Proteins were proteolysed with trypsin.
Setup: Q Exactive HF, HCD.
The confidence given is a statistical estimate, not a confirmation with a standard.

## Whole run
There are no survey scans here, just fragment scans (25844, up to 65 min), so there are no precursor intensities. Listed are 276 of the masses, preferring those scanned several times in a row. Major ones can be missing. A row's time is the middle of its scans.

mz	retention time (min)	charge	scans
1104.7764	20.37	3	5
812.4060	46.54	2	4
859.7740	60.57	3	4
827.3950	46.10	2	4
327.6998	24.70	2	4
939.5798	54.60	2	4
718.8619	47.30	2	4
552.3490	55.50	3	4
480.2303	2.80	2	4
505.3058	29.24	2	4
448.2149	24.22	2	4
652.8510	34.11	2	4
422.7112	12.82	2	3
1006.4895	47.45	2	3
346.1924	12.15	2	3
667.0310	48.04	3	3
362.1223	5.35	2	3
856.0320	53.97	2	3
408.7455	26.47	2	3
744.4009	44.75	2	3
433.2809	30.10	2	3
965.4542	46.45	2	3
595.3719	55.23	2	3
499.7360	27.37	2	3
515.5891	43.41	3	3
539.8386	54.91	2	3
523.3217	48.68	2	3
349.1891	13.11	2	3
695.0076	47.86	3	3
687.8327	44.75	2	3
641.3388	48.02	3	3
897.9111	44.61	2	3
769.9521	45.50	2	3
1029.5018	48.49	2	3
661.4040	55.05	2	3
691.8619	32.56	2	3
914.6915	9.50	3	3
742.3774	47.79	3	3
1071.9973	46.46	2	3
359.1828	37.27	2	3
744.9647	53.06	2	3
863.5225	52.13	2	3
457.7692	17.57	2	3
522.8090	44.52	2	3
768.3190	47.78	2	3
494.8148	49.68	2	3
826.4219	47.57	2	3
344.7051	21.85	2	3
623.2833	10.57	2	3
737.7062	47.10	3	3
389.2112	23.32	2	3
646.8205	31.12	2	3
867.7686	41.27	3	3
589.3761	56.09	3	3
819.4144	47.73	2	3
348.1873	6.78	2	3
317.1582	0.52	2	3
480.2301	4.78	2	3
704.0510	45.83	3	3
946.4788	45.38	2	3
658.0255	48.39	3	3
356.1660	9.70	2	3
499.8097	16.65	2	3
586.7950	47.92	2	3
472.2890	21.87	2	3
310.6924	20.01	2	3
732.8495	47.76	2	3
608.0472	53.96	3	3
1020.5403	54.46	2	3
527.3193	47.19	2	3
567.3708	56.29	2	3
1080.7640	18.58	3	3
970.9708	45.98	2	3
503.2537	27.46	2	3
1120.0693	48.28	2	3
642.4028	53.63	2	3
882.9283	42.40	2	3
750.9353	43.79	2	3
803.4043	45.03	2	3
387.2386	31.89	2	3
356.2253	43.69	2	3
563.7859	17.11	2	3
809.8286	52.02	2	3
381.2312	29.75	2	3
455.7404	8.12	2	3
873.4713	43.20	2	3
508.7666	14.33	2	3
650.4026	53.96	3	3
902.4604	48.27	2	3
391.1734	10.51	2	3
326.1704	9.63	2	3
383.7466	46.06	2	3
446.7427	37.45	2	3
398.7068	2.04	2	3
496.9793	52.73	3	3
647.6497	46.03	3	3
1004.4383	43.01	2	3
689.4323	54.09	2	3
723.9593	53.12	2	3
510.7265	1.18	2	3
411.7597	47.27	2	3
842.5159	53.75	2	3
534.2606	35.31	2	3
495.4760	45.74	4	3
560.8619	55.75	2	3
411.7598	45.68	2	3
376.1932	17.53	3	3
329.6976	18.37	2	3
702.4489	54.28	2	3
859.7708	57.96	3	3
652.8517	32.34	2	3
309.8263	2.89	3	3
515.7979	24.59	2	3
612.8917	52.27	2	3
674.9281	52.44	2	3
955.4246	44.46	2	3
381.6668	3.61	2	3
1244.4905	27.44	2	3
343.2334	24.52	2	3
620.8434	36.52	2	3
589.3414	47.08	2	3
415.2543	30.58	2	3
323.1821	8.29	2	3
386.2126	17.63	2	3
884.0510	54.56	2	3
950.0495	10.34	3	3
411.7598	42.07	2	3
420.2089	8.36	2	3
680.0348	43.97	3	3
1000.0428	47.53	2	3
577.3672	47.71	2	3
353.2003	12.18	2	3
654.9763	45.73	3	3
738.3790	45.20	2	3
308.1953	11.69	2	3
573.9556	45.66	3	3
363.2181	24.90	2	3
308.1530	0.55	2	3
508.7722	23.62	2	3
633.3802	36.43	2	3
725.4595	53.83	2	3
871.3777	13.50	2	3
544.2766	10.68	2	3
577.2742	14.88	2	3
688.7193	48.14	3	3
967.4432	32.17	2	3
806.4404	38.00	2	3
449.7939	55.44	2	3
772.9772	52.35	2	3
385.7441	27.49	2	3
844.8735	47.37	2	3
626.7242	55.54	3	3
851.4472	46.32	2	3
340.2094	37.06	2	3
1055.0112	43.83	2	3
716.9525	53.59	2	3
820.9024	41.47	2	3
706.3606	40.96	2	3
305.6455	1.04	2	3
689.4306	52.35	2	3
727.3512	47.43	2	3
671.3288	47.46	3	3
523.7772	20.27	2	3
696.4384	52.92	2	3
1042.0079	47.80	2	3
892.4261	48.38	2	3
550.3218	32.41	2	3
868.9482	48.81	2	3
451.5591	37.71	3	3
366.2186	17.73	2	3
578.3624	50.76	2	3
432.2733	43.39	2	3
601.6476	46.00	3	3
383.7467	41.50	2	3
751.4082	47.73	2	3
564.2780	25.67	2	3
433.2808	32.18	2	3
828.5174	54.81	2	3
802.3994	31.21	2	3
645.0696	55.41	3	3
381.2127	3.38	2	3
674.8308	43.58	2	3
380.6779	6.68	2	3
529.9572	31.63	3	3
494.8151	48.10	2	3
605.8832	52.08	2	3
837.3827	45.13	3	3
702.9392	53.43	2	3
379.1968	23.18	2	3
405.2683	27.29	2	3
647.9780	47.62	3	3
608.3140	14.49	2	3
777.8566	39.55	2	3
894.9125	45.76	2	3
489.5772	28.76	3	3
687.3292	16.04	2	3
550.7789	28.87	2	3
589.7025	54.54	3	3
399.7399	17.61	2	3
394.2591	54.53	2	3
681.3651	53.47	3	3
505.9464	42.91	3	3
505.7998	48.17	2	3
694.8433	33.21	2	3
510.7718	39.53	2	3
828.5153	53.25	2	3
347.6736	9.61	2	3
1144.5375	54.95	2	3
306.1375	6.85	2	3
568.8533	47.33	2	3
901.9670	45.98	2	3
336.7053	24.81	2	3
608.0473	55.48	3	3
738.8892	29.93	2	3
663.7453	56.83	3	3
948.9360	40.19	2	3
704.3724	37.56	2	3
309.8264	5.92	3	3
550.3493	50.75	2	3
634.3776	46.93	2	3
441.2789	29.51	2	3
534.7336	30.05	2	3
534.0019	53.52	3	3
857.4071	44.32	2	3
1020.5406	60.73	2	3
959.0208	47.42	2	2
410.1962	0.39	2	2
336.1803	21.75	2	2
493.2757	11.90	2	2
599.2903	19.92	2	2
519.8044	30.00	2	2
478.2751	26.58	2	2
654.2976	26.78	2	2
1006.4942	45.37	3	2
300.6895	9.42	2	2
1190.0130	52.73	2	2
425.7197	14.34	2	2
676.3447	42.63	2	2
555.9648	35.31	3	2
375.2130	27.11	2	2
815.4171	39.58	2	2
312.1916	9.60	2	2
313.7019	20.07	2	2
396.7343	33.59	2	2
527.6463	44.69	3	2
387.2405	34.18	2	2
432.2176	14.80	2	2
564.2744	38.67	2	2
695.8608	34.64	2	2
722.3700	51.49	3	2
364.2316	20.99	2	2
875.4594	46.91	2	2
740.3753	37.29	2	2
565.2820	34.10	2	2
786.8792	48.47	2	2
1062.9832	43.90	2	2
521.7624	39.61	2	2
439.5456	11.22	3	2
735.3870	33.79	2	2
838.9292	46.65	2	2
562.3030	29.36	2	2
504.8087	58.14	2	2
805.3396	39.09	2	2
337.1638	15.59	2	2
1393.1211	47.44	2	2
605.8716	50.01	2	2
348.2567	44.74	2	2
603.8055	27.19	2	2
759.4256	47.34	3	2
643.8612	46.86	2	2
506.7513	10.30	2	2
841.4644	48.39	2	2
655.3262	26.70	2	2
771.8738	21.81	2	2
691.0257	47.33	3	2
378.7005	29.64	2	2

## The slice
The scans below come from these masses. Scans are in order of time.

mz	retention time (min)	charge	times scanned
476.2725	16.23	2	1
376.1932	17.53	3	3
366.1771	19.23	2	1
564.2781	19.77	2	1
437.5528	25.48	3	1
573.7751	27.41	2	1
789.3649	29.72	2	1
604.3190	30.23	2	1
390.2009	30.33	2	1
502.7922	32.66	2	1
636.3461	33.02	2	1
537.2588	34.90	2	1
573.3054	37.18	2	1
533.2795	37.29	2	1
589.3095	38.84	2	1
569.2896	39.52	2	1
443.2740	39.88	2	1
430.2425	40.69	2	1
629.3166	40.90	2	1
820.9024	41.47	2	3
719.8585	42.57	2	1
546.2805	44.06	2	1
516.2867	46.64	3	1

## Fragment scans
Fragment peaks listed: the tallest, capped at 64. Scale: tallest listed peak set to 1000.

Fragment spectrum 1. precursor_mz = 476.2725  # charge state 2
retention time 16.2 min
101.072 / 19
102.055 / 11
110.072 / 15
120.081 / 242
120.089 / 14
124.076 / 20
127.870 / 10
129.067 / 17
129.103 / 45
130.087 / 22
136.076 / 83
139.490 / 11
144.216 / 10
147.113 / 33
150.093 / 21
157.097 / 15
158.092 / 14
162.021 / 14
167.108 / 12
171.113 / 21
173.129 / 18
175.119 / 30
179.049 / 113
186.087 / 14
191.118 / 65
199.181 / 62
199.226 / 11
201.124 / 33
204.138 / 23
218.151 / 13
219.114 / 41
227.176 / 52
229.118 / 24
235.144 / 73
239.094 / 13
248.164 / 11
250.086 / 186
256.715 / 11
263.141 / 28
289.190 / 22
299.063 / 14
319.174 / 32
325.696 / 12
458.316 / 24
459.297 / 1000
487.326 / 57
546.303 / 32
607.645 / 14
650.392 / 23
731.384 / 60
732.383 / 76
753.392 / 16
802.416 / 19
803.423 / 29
What each peak is: no ion series assigned
Sequence: unidentified

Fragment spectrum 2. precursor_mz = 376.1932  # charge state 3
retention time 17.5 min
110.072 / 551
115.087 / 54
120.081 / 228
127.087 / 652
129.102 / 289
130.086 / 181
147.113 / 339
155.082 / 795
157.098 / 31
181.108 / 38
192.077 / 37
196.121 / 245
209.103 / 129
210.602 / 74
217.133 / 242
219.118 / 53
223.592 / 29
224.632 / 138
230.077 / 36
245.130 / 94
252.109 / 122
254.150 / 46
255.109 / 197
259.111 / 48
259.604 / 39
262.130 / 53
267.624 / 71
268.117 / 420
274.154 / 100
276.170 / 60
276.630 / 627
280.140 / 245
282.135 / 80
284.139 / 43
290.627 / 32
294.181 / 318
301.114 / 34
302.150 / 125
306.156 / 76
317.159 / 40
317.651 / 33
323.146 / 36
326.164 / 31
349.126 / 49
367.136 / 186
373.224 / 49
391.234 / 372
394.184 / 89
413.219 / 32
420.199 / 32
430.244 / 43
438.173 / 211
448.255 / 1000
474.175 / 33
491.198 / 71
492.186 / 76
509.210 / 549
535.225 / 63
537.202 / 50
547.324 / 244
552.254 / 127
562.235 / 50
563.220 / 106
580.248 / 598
What each peak is: 147.113 [y1], 294.181 [y2], 391.234 [y3], 196.121 [y3^2], 448.255 [y4], 224.632 [y4^2], 547.324 [y5], 280.140 [b3], 394.184 [b4], 509.210 [b5], 255.109 [b5^2], 580.248 [b6], 290.627 [b6^2], 129.102 [y1-H2O], 130.086 [y1-NH3], 276.170 [y2-H2O], 373.224 [y3-H2O], 430.244 [y4-H2O], 262.130 [b3-H2O], 491.198 [b5-H2O], 492.186 [b5-NH3], 562.235 [b6-H2O], 563.220 [b6-NH3], 115.087 [a2], 552.254 [a6], 127.087 [int. GP-CO], 155.082 [int. GP], 157.098 [int. VG], 181.108 [int. AH-CO], 209.103 [int. AH], 217.133 [int. PF-CO], 230.077 [int. ND], 245.130 [int. PF], 252.109 [int. HN], 254.150 [int. VGP], 301.114 [int. NDA], 302.150 [int. GPF], 323.146 [int. AHN], 367.136 [int. HND], 438.173 [int. AHND], 110.072 [immonium H], 120.081 [immonium F]
Sequence: AAHNDAVGPFK
Probability: 0.98
Runners-up: none close

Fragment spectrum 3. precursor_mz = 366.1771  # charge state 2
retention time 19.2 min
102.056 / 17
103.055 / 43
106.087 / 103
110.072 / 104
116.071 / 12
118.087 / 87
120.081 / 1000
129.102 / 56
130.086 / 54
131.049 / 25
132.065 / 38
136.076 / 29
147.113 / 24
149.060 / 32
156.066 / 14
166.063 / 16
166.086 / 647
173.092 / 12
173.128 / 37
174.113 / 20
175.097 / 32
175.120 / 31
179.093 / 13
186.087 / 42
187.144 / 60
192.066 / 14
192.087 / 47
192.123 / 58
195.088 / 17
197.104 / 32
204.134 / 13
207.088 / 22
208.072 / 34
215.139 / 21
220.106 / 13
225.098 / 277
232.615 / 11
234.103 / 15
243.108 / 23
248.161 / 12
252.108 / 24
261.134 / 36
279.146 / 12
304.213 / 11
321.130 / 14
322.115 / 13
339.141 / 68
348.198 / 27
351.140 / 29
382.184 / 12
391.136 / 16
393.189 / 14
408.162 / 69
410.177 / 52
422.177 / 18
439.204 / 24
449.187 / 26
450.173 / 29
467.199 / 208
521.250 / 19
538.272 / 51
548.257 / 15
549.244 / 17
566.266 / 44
What each peak is: 166.086 [y1], 225.098 [b2], 339.141 [b3], 410.177 [b4], 467.199 [b5], 234.103 [b5^2], 566.266 [b6], 207.088 [b2-H2O], 321.130 [b3-H2O], 322.115 [b3-NH3], 449.187 [b5-H2O], 450.173 [b5-NH3], 548.257 [b6-H2O], 549.244 [b6-NH3], 197.104 [a2], 382.184 [a4], 439.204 [a5], 538.272 [a6], 186.087 [int. NA], 243.108 [int. NAG], 252.108 [int. HN], 110.072 [immonium H], 120.081 [immonium F]
Sequence: SHNAGVF
Probability: 0.95
Runners-up: none close

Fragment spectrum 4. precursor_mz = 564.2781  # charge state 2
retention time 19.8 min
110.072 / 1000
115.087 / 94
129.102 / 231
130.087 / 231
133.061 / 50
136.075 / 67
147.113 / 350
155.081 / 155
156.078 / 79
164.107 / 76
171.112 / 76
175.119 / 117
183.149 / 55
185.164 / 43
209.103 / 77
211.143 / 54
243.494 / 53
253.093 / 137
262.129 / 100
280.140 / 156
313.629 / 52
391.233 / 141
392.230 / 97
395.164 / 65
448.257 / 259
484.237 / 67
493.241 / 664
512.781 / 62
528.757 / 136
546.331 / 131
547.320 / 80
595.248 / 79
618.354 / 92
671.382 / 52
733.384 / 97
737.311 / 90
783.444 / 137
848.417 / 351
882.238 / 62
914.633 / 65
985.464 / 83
Compared with scan 2, the neutral mass is about 0.98 Da heavier. Shared peaks include scan 2's b3, y1, y3, y4 and y5. Moved by the same mass: that scan's b4 to 395.164.
What each peak is: 147.113 [y1], 391.233 [y3], 448.257 [y4], 547.320 [y5], 618.354 [y6], 733.384 [y7], 848.417 [y8], 985.464 [y9], 493.241 [y9^2], 528.757 [y10^2], 280.140 [b3], 395.164 [b4], 737.311 [b8], 129.102 [y1-H2O], 130.087 [y1-NH3], 484.237 [y9-H2O^2], 262.129 [b3-H2O], 115.087 [a2], 155.081 [int. GP], 171.112 [int. AV], 209.103 [int. AH], 253.093 [int. HN[Deamidated]], 110.072 [immonium H]
Sequence: AAHN[Deamidated]DAVGPFK
Probability: 0.99
Runners-up: none close

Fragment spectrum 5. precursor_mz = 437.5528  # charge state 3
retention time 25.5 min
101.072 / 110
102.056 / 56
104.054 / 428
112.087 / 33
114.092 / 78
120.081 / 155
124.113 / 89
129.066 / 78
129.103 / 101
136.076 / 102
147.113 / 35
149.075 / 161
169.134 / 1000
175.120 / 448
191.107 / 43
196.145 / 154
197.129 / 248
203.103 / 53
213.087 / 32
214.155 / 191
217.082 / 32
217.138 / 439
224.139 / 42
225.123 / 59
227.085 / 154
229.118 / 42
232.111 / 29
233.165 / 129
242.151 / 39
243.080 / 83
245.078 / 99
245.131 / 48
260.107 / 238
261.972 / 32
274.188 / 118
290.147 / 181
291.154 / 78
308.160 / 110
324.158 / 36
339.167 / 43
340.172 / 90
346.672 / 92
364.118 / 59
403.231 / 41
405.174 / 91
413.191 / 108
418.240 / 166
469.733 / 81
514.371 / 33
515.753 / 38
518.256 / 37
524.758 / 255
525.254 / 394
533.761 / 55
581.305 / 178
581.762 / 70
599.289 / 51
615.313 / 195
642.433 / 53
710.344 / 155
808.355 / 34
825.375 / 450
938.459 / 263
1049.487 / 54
What each peak is: 175.120 [y1], 290.147 [y2], 418.240 [y3], 581.305 [y4], 291.154 [y4^2], 710.344 [y5], 825.375 [y6], 413.191 [y6^2], 938.459 [y7], 469.733 [y7^2], 533.761 [y8^2], 245.131 [b2], 346.672 [y5-H2O^2], 808.355 [y6-NH3], 1049.487 [y8-NH3], 524.758 [y8-H2O^2], 525.254 [y8-NH3^2], 217.138 [a2], 214.155 [int. QI-CO], 217.082 [int. DE-CO], 229.118 [int. ID], 232.111 [int. MQ-CO], 242.151 [int. QI], 245.078 [int. DE], 260.107 [int. MQ], 101.072 [immonium Q], 102.056 [immonium E], 104.054 [immonium M], 112.087 [immonium R-NH3], 136.076 [immonium Y]
Sequence: LMQIDEYKDR
Probability: 0.99
Runners-up: none close

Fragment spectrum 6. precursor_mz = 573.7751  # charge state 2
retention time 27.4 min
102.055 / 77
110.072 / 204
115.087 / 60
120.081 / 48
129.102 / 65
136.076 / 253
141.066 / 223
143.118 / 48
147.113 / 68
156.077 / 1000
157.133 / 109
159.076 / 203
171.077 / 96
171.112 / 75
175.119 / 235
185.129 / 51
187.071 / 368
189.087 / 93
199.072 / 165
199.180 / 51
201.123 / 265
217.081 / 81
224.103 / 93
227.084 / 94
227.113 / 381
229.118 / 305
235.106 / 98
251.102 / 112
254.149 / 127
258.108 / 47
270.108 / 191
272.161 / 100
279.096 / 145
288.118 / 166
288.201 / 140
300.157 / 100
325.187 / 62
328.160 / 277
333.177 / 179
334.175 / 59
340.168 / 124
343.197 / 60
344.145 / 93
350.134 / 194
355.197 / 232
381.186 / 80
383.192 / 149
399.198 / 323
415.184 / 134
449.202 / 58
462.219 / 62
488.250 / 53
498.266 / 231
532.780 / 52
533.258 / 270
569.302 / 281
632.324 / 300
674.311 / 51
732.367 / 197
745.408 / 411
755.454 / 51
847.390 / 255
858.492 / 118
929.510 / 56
What each peak is: 156.077 [y1], 227.113 [y2], 328.160 [y3], 399.198 [y4], 498.266 [y5], 569.302 [y6], 732.367 [y7], 847.390 [y8], 187.071 [b2], 300.157 [b3], 415.184 [b4], 381.186 [y4-H2O], 159.076 [a2], 272.161 [a3], 143.118 [int. AV-CO], 171.112 [int. AV], 201.123 [int. DI-CO], 229.118 [int. DI], 235.106 [int. YA], 251.102 [int. DY-CO], 279.096 [int. DY], 334.175 [int. YAV], 343.197 [int. AVAT], 344.145 [int. DID], 350.134 [int. DYA], 449.202 [int. DYAV], 110.072 [immonium H], 136.076 [immonium Y]
Sequence: ADIDYAVATAH
Probability: 0.99
Runners-up: none close

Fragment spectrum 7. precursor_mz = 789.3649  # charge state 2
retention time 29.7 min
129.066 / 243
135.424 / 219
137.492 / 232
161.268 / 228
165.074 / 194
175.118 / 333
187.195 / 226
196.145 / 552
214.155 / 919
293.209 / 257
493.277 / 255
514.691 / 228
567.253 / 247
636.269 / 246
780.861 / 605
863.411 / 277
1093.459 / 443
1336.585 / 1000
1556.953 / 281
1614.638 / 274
What each peak is: 175.118 [y1], 636.269 [y5], 863.411 [y7], 1093.459 [y9], 1336.585 [y12], 214.155 [a2], 780.861 [prec-NH3^2]
Sequence: QISGVDDNLSENMR
Probability: 0.90
Runners-up: none close

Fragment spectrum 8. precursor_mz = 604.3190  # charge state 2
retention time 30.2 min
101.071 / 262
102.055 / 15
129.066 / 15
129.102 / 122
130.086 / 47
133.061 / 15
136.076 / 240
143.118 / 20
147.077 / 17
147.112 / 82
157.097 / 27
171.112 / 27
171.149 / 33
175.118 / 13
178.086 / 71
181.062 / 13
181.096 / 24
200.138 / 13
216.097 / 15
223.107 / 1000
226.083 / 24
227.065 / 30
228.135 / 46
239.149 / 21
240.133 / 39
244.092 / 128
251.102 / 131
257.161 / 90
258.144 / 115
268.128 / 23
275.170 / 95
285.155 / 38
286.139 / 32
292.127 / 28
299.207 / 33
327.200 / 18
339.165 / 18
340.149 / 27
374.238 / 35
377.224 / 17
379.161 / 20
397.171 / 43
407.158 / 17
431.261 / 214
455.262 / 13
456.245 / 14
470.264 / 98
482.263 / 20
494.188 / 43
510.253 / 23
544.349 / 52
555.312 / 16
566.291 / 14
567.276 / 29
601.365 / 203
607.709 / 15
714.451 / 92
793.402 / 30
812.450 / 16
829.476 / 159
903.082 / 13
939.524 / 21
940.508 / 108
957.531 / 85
What each peak is: 147.112 [y1], 275.170 [y2], 374.238 [y3], 431.261 [y4], 544.349 [y5], 601.365 [y6], 714.451 [y7], 829.476 [y8], 957.531 [y9], 251.102 [b2], 379.161 [b3], 494.188 [b4], 129.102 [y1-H2O], 130.086 [y1-NH3], 257.161 [y2-H2O], 258.144 [y2-NH3], 812.450 [y8-NH3], 939.524 [y9-H2O], 940.508 [y9-NH3], 470.264 [y9-H2O^2], 223.107 [a2], 143.118 [int. LG-CO], 157.097 [int. GV], 171.112 [int. LG], 200.138 [int. VQ-CO], 216.097 [int. QD-CO], 228.135 [int. VQ], 244.092 [int. QD], 285.155 [int. GVQ], 286.139 [int. DLG], 292.127 [int. YQ], 327.200 [int. GIGV], 407.158 [int. YQD], 101.071 [immonium Q], 136.076 [immonium Y]
Sequence: SYQDLGIGVQK
Probability: 0.99
Runners-up: none close

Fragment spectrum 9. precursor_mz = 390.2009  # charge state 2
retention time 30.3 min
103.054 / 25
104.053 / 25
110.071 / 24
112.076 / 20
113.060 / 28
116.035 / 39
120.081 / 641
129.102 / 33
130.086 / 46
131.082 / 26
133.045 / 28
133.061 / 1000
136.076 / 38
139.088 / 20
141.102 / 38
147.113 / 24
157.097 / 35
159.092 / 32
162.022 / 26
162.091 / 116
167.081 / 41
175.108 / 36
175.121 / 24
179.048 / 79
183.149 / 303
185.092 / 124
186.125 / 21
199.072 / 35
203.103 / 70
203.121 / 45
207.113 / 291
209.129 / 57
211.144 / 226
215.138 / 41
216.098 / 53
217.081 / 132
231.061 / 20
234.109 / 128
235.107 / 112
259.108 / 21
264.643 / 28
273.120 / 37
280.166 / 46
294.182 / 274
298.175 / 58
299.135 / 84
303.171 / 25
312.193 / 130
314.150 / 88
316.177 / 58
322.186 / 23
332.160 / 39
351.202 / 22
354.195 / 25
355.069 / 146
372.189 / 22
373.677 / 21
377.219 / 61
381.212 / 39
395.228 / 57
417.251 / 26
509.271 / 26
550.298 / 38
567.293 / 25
What each peak is: 133.061 [y1], 234.109 [y2], 235.107 [b2], 332.160 [b3], 116.035 [y1-NH3], 216.098 [y2-H2O], 217.081 [y2-NH3], 314.150 [b3-H2O], 207.113 [a2], 157.097 [int. SP-CO], 167.081 [int. SP-H2O], 175.108 [int. TT-CO], 183.149 [int. PL-CO], 185.092 [int. SP], 203.103 [int. TT], 211.144 [int. PL], 215.138 [int. LT], 280.166 [int. SPL-H2O], 294.182 [int. PLT-H2O], 298.175 [int. SPL], 312.193 [int. PLT], 120.081 [immonium F]
Sequence: FSPLTTN
Probability: 0.85
Runners-up: other - 0.15

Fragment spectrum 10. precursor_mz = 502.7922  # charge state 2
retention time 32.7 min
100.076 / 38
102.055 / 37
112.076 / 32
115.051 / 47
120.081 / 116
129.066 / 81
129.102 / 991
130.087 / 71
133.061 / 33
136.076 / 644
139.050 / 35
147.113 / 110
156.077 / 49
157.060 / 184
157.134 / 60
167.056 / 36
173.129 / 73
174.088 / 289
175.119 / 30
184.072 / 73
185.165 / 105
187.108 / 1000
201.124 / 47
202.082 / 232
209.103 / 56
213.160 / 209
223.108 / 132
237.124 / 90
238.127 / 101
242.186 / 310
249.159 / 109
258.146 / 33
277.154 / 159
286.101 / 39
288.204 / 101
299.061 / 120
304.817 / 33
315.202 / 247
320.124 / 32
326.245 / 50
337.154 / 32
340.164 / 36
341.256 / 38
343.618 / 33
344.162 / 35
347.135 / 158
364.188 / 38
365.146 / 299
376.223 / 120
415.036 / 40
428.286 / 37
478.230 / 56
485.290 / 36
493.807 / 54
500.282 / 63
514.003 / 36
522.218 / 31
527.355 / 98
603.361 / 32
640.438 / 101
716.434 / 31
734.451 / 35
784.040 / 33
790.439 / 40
What each peak is: 187.108 [y2], 315.202 [y3], 428.286 [y4], 527.355 [y5], 640.438 [y6], 202.082 [b2], 365.146 [b3], 478.230 [b4], 184.072 [b2-H2O], 347.135 [b3-H2O], 174.088 [a2], 337.154 [a3], 185.165 [int. LV-CO], 213.160 [int. LV], 242.186 [int. IK], 249.159 [int. YL-CO], 277.154 [int. YL], 326.245 [int. LVI], 341.256 [int. VIK], 364.188 [int. SYL], 376.223 [int. YLV], 136.076 [immonium Y]
Sequence: NSYLVIKPA
Probability: 0.99
Runners-up: none close

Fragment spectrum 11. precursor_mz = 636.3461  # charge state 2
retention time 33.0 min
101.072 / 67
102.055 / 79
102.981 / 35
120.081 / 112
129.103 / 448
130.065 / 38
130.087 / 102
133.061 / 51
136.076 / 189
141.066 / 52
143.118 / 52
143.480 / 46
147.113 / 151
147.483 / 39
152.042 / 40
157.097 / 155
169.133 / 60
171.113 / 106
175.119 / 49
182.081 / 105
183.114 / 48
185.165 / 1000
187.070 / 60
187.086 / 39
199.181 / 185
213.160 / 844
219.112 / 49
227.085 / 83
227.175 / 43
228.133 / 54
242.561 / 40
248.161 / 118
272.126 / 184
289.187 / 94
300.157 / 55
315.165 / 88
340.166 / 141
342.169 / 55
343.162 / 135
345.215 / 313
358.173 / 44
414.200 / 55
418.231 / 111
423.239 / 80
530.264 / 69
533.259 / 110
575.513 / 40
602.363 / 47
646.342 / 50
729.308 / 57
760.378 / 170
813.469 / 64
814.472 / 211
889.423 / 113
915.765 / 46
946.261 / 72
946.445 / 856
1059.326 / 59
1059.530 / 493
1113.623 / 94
What each peak is: 147.113 [y1], 289.187 [y3], 418.231 [y4], 533.259 [y5], 646.342 [y6], 760.378 [y7], 889.423 [y8], 946.445 [y9], 1059.530 [y10], 530.264 [y10^2], 213.160 [b2], 129.103 [y1-H2O], 130.087 [y1-NH3], 315.165 [y6-NH3^2], 185.165 [a2], 143.118 [int. IG-CO], 171.113 [int. IG], 187.070 [int. GE], 199.181 [int. LI-CO], 227.175 [int. LI], 228.133 [int. NL], 272.126 [int. EAA], 300.157 [int. IGE], 343.162 [int. NLD], 414.200 [int. IGEN], 102.055 [immonium E]
Sequence: VLIGENLDEAAK
Probability: 0.99
Runners-up: none close

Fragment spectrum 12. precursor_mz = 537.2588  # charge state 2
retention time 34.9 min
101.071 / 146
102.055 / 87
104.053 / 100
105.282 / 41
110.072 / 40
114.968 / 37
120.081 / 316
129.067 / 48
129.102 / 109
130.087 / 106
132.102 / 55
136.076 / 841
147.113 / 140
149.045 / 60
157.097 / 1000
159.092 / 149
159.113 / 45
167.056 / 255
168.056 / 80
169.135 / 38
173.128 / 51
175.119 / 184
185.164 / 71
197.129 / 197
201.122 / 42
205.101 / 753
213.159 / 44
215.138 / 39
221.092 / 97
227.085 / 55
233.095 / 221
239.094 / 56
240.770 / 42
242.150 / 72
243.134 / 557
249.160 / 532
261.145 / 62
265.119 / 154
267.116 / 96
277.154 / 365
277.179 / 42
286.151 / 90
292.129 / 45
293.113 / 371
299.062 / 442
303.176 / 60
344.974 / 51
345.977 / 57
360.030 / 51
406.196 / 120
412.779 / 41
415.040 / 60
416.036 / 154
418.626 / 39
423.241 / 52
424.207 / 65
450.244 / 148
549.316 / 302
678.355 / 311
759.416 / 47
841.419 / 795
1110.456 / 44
What each peak is: 175.119 [y1], 303.176 [y2], 450.244 [y3], 549.316 [y4], 678.355 [y5], 841.419 [y6], 233.095 [b2], 286.151 [y2-NH3], 205.101 [a2], 101.071 [immonium Q], 102.055 [immonium E], 104.053 [immonium M], 120.081 [immonium F], 136.076 [immonium Y]
Sequence: TMYEVFQR
Probability: 0.99
Runners-up: none close

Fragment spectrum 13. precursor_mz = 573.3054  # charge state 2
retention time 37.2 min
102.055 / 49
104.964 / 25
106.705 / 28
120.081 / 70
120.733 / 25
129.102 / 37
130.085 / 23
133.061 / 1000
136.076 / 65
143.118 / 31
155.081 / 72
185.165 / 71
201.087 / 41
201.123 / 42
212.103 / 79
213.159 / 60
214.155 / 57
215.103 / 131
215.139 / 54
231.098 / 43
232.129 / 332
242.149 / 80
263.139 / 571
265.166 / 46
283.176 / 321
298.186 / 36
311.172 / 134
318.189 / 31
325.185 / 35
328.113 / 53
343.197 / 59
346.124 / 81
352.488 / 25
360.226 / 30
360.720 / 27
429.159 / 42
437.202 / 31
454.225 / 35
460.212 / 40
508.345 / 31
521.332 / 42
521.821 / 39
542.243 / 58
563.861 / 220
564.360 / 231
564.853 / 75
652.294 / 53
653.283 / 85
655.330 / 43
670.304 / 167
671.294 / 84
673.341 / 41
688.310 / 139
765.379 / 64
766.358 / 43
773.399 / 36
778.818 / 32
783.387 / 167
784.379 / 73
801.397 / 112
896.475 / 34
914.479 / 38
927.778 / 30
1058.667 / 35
What each peak is: 133.061 [y1], 232.129 [y2], 242.149 [b2], 343.197 [b3], 688.310 [b6], 801.397 [b7], 914.479 [b8], 215.103 [y2-NH3], 325.185 [b3-H2O], 454.225 [b4-H2O], 670.304 [b6-H2O], 671.294 [b6-NH3], 783.387 [b7-H2O], 784.379 [b7-NH3], 896.475 [b8-H2O], 214.155 [a2], 773.399 [a7], 185.165 [int. IV-CO], 213.159 [int. IV], 215.139 [int. LT], 231.098 [int. TE], 328.113 [int. TED-H2O], 346.124 [int. TED], 102.055 [immonium E]
Sequence: QLTEDTIIVN
Probability: 0.99
Runners-up: none close

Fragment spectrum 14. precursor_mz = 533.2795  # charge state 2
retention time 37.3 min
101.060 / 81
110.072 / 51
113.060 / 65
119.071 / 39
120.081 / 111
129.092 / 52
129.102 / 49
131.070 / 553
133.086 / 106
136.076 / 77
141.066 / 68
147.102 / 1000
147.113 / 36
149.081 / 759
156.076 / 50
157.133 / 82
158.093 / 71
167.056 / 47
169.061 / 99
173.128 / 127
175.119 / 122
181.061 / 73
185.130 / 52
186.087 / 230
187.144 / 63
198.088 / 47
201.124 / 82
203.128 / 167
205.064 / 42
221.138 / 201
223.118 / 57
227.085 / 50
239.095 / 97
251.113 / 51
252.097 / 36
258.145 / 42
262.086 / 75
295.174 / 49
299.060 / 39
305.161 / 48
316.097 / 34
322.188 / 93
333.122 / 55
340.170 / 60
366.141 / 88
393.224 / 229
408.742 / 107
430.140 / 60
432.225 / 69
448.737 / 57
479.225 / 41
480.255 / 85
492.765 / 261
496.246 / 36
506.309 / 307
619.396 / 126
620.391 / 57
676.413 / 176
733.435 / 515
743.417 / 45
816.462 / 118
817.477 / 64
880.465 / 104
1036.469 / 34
What each peak is: 175.119 [y1], 322.188 [y2], 393.224 [y3], 506.309 [y4], 619.396 [y5], 676.413 [y6], 733.435 [y7], 880.465 [y8], 186.087 [b2], 333.122 [b3], 305.161 [y2-NH3], 432.225 [y8-NH3^2], 169.061 [b2-NH3], 316.097 [b3-NH3], 430.140 [b5-NH3], 158.093 [a2], 262.086 [int. M[Oxidation]GG], 120.081 [immonium F]
Sequence: ANM[Oxidation]GGILAFR
Probability: 0.99
Runners-up: none close

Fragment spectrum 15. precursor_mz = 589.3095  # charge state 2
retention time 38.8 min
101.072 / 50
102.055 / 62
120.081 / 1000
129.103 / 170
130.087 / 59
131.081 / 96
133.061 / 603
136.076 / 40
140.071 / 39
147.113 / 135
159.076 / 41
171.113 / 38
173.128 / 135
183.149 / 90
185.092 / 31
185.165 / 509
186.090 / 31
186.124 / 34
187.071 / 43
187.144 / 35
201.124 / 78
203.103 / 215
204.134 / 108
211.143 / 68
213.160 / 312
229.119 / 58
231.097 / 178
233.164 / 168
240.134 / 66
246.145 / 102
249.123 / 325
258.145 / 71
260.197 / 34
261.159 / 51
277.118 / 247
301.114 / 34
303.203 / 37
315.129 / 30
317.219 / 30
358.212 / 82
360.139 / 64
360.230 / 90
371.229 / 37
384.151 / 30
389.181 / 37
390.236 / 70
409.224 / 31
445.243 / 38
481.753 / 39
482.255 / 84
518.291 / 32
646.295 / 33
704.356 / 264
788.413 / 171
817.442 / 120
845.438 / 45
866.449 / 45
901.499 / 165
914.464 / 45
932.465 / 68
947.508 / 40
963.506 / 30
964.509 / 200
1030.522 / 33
What each peak is: 147.113 [y1], 260.197 [y2], 788.413 [y7], 901.499 [y8], 277.118 [b2], 129.103 [y1-H2O], 130.087 [y1-NH3], 371.229 [y3-H2O], 249.123 [a2], 301.114 [int. GNE], 102.055 [immonium E], 120.081 [immonium F]
Sequence: FEIGNEVELK
Probability: 0.99
Runners-up: none close

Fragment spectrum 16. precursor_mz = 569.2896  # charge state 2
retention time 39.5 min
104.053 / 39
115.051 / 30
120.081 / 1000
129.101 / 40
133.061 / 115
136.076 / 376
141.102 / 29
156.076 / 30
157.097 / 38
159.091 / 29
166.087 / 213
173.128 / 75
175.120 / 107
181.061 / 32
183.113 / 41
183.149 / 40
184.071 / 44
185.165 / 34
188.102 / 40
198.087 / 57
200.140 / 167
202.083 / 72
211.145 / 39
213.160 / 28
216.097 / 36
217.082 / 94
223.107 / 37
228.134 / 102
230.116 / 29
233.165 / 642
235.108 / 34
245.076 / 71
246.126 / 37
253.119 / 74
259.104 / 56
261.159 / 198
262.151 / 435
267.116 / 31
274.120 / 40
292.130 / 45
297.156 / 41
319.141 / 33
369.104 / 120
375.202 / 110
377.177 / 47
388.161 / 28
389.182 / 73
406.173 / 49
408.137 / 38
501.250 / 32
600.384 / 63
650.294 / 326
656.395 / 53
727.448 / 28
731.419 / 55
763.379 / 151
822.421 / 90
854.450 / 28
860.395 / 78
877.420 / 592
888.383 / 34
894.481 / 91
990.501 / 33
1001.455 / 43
What each peak is: 175.120 [y1], 262.151 [y2], 377.177 [y3], 650.294 [y5], 763.379 [y6], 877.420 [y7], 990.501 [y8], 261.159 [b2], 375.202 [b3], 860.395 [y7-NH3], 233.165 [a2], 200.140 [int. IN-CO], 228.134 [int. IN], 246.126 [int. IC[Carbamidomethyl]-CO], 274.120 [int. IC[Carbamidomethyl]], 388.161 [int. NIC[Carbamidomethyl]], 501.250 [int. INIC[Carbamidomethyl]], 120.081 [immonium F]
Sequence: FINIC[Carbamidomethyl]IDSR
Probability: 0.99
Runners-up: none close

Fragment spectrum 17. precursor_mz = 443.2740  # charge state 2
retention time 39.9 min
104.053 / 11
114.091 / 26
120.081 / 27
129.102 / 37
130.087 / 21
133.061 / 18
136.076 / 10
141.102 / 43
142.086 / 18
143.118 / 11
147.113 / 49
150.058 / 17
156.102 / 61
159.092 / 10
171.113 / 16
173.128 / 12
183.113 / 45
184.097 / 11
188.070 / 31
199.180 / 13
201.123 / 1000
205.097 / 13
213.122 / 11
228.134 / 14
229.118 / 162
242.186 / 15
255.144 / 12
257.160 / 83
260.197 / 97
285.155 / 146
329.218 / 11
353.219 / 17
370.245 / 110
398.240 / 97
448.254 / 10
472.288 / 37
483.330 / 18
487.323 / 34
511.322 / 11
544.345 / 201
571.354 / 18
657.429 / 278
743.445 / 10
What each peak is: 147.113 [y1], 260.197 [y2], 487.323 [y5], 544.345 [y6], 657.429 [y7], 329.218 [y7^2], 229.118 [b2], 129.102 [y1-H2O], 130.087 [y1-NH3], 242.186 [y2-H2O], 201.123 [a2], 143.118 [int. LG-CO], 171.113 [int. LG], 228.134 [int. LGG], 285.155 [int. LGGG]
Sequence: DILGGGIIK
Probability: 0.90
Runners-up: none close

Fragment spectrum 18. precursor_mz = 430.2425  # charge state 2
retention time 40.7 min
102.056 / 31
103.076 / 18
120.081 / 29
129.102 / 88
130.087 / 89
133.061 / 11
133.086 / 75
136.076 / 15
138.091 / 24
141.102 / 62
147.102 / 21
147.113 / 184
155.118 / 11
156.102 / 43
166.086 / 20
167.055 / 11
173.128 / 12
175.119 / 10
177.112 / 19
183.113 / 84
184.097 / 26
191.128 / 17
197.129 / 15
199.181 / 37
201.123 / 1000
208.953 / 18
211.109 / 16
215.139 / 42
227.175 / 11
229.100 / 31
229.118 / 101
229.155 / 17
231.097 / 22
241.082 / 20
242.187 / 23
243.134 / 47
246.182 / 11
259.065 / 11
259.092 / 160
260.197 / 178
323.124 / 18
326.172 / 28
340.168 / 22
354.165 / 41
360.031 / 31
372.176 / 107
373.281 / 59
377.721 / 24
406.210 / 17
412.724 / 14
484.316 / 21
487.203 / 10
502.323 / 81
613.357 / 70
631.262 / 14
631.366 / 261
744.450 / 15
What each peak is: 147.113 [y1], 260.197 [y2], 373.281 [y3], 502.323 [y4], 631.366 [y5], 744.450 [y6], 229.118 [b2], 487.203 [b4], 129.102 [y1-H2O], 130.087 [y1-NH3], 242.187 [y2-H2O], 484.316 [y4-H2O], 613.357 [y5-H2O], 211.109 [b2-H2O], 201.123 [a2], 199.181 [int. IL-CO], 215.139 [int. LE-CO], 227.175 [int. IL], 231.097 [int. EE-CO], 241.082 [int. EE-H2O], 243.134 [int. LE], 259.092 [int. EE], 354.165 [int. LEE-H2O], 372.176 [int. LEE], 102.056 [immonium E]
Sequence: DLEEILK
Probability: 0.99
Runners-up: none close

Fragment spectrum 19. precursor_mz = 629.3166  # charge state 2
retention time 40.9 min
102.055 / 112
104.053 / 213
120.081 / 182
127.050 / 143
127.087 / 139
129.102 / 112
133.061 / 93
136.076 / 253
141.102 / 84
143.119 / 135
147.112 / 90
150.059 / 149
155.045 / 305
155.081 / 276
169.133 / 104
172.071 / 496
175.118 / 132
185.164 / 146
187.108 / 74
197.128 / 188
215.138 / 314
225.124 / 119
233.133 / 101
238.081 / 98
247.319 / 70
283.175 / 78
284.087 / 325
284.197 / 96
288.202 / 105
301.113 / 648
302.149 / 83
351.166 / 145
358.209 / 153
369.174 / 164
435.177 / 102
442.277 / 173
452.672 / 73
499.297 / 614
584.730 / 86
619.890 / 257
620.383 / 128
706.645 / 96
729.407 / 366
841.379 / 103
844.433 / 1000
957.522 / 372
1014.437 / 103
What each peak is: 175.118 [y1], 442.277 [y4], 499.297 [y5], 729.407 [y7], 844.433 [y8], 957.522 [y9], 172.071 [b2], 301.113 [b3], 155.045 [b2-NH3], 284.087 [b3-NH3], 127.087 [int. GP-CO], 155.081 [int. GP], 102.055 [immonium E], 104.053 [immonium M]
Sequence: GNEIDVMGPLGR
Probability: 0.99
Runners-up: none close

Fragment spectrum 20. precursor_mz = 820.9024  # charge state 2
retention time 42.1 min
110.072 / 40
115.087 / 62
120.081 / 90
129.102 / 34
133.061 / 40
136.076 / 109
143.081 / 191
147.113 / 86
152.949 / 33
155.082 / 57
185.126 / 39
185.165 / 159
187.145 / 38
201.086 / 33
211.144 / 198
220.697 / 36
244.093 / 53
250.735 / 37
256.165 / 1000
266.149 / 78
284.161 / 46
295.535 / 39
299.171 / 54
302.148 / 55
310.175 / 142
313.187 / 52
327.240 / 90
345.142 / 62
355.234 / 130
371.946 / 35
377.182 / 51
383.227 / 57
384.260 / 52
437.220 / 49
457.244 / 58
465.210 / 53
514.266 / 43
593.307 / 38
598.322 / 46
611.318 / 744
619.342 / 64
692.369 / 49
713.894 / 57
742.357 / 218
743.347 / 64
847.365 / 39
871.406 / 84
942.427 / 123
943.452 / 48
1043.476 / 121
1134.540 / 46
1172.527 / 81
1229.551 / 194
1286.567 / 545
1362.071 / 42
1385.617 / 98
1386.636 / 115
What each peak is: 147.113 [y1], 310.175 [y2], 457.244 [y3], 514.266 [y4], 611.318 [y5], 742.357 [y6], 871.406 [y7], 942.427 [y8], 1043.476 [y9], 1172.527 [y10], 1229.551 [y11], 1286.567 [y12], 143.081 [b2], 256.165 [b3], 355.234 [b4], 598.322 [b7], 129.102 [y1-H2O], 115.087 [a2], 327.240 [a4], 155.082 [int. PG], 185.126 [int. AL], 201.086 [int. AE], 244.093 [int. GGE], 302.148 [int. PGF], 345.142 [int. GGET], 465.210 [int. PGFY], 120.081 [immonium F], 136.076 [immonium Y]
Sequence: AALVGGETAEMPGFYK
Probability: 0.99
Runners-up: none close

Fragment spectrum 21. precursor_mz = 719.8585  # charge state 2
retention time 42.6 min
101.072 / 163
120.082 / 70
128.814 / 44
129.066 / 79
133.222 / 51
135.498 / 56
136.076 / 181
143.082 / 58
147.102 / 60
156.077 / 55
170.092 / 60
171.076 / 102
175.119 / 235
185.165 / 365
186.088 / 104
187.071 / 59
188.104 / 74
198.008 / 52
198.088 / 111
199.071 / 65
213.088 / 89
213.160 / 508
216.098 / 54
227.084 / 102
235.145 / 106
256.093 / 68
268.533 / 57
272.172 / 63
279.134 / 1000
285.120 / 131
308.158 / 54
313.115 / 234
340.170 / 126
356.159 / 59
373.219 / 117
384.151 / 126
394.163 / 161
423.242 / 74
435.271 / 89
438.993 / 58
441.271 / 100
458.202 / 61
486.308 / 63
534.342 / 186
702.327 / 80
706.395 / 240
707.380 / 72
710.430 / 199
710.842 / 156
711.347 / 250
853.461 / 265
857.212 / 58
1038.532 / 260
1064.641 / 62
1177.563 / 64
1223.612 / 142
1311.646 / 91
What each peak is: 175.119 [y1], 435.271 [y3], 534.342 [y4], 706.395 [y6], 853.461 [y7], 1038.532 [y9], 1223.612 [y12], 216.098 [b2], 458.202 [b6], 198.088 [b2-H2O], 199.071 [b2-NH3], 256.093 [b3-NH3], 313.115 [b4-NH3], 384.151 [b5-NH3], 101.072 [a1], 188.104 [a2], 710.842 [prec-H2O^2], 711.347 [prec-NH3^2], 186.088 [int. GGA], 120.082 [immonium F]
Sequence: QSGGAGQFGDVFIR
Probability: 0.99
Runners-up: none close

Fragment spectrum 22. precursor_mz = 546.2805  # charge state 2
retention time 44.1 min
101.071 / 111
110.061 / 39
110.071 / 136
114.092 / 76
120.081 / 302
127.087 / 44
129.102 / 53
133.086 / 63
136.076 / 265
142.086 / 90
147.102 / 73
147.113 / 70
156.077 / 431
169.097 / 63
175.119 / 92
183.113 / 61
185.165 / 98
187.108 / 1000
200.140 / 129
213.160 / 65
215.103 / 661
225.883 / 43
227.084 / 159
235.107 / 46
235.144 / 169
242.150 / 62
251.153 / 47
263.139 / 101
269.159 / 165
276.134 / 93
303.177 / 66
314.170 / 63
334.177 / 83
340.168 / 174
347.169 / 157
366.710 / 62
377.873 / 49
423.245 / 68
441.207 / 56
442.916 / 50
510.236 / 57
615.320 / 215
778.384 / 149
What each peak is: 156.077 [y1], 269.159 [y2], 615.320 [y5], 778.384 [y6], 215.103 [b2], 314.170 [b3], 187.108 [a2], 235.107 [int. YA], 235.144 [int. VY-CO], 242.150 [int. QL], 263.139 [int. VY], 276.134 [int. FQ], 334.177 [int. VYA], 347.169 [int. AFQ], 510.236 [int. YAFQ], 101.071 [immonium Q], 110.071 [immonium H], 120.081 [immonium F], 136.076 [immonium Y]
Sequence: DVVYAFQLH
Probability: 0.98
Runners-up: none close

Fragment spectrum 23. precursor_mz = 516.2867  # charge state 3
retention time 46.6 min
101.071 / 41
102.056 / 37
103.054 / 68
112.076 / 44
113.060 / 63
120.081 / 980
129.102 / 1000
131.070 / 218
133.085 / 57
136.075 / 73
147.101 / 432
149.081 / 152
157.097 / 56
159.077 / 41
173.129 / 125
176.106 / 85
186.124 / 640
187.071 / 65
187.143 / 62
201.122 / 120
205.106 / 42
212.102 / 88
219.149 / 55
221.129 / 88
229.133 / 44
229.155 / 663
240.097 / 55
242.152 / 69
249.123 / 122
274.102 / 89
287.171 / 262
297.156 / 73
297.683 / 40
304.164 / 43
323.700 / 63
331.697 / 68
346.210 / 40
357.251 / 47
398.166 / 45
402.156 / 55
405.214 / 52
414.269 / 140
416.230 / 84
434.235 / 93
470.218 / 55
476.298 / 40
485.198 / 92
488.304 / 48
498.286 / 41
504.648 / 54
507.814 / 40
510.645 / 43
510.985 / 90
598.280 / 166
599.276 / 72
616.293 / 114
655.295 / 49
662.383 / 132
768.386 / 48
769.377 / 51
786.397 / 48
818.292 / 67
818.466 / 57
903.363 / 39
What each peak is: 229.155 [y2], 357.251 [y3], 414.269 [y4], 662.383 [y6], 331.697 [y6^2], 818.466 [y8], 201.122 [b2], 616.293 [b6], 786.397 [b8], 498.286 [y5-NH3], 598.280 [b6-H2O], 599.276 [b6-NH3], 768.386 [b8-H2O], 769.377 [b8-NH3], 173.129 [a2], 274.102 [int. SGE], 287.171 [int. TGK], 304.164 [int. GVF], 405.214 [int. GVFT], 434.235 [int. FTGK], 101.071 [immonium Q], 102.056 [immonium E], 120.081 [immonium F]
Sequence: LSGEQTIGVFTGKPL
Probability: 0.99
Runners-up: none close

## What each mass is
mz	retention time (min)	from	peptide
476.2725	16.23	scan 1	unknown
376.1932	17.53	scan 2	AAHNDAVGPFK
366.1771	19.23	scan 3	SHNAGVF
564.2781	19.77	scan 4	AAHN[Deamidated]DAVGPFK
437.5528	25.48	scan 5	LMQIDEYKDR
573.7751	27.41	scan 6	ADIDYAVATAH
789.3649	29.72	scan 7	QISGVDDNLSENMR
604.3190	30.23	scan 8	SYQDLGIGVQK
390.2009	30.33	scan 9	FSPLTTN
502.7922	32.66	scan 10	NSYLVIKPA
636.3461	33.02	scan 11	VLIGENLDEAAK
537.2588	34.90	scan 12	TMYEVFQR
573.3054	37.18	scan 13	QLTEDTIIVN
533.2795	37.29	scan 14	ANM[Oxidation]GGILAFR
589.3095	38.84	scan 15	FEIGNEVELK
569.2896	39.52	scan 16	FINIC[Carbamidomethyl]IDSR
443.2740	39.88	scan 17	DILGGGIIK
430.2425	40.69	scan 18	DLEEILK
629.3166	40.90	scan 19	GNEIDVMGPLGR
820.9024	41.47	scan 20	AALVGGETAEMPGFYK
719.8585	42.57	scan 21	QSGGAGQFGDVFIR
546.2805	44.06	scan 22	DVVYAFQLH
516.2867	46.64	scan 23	LSGEQTIGVFTGKPL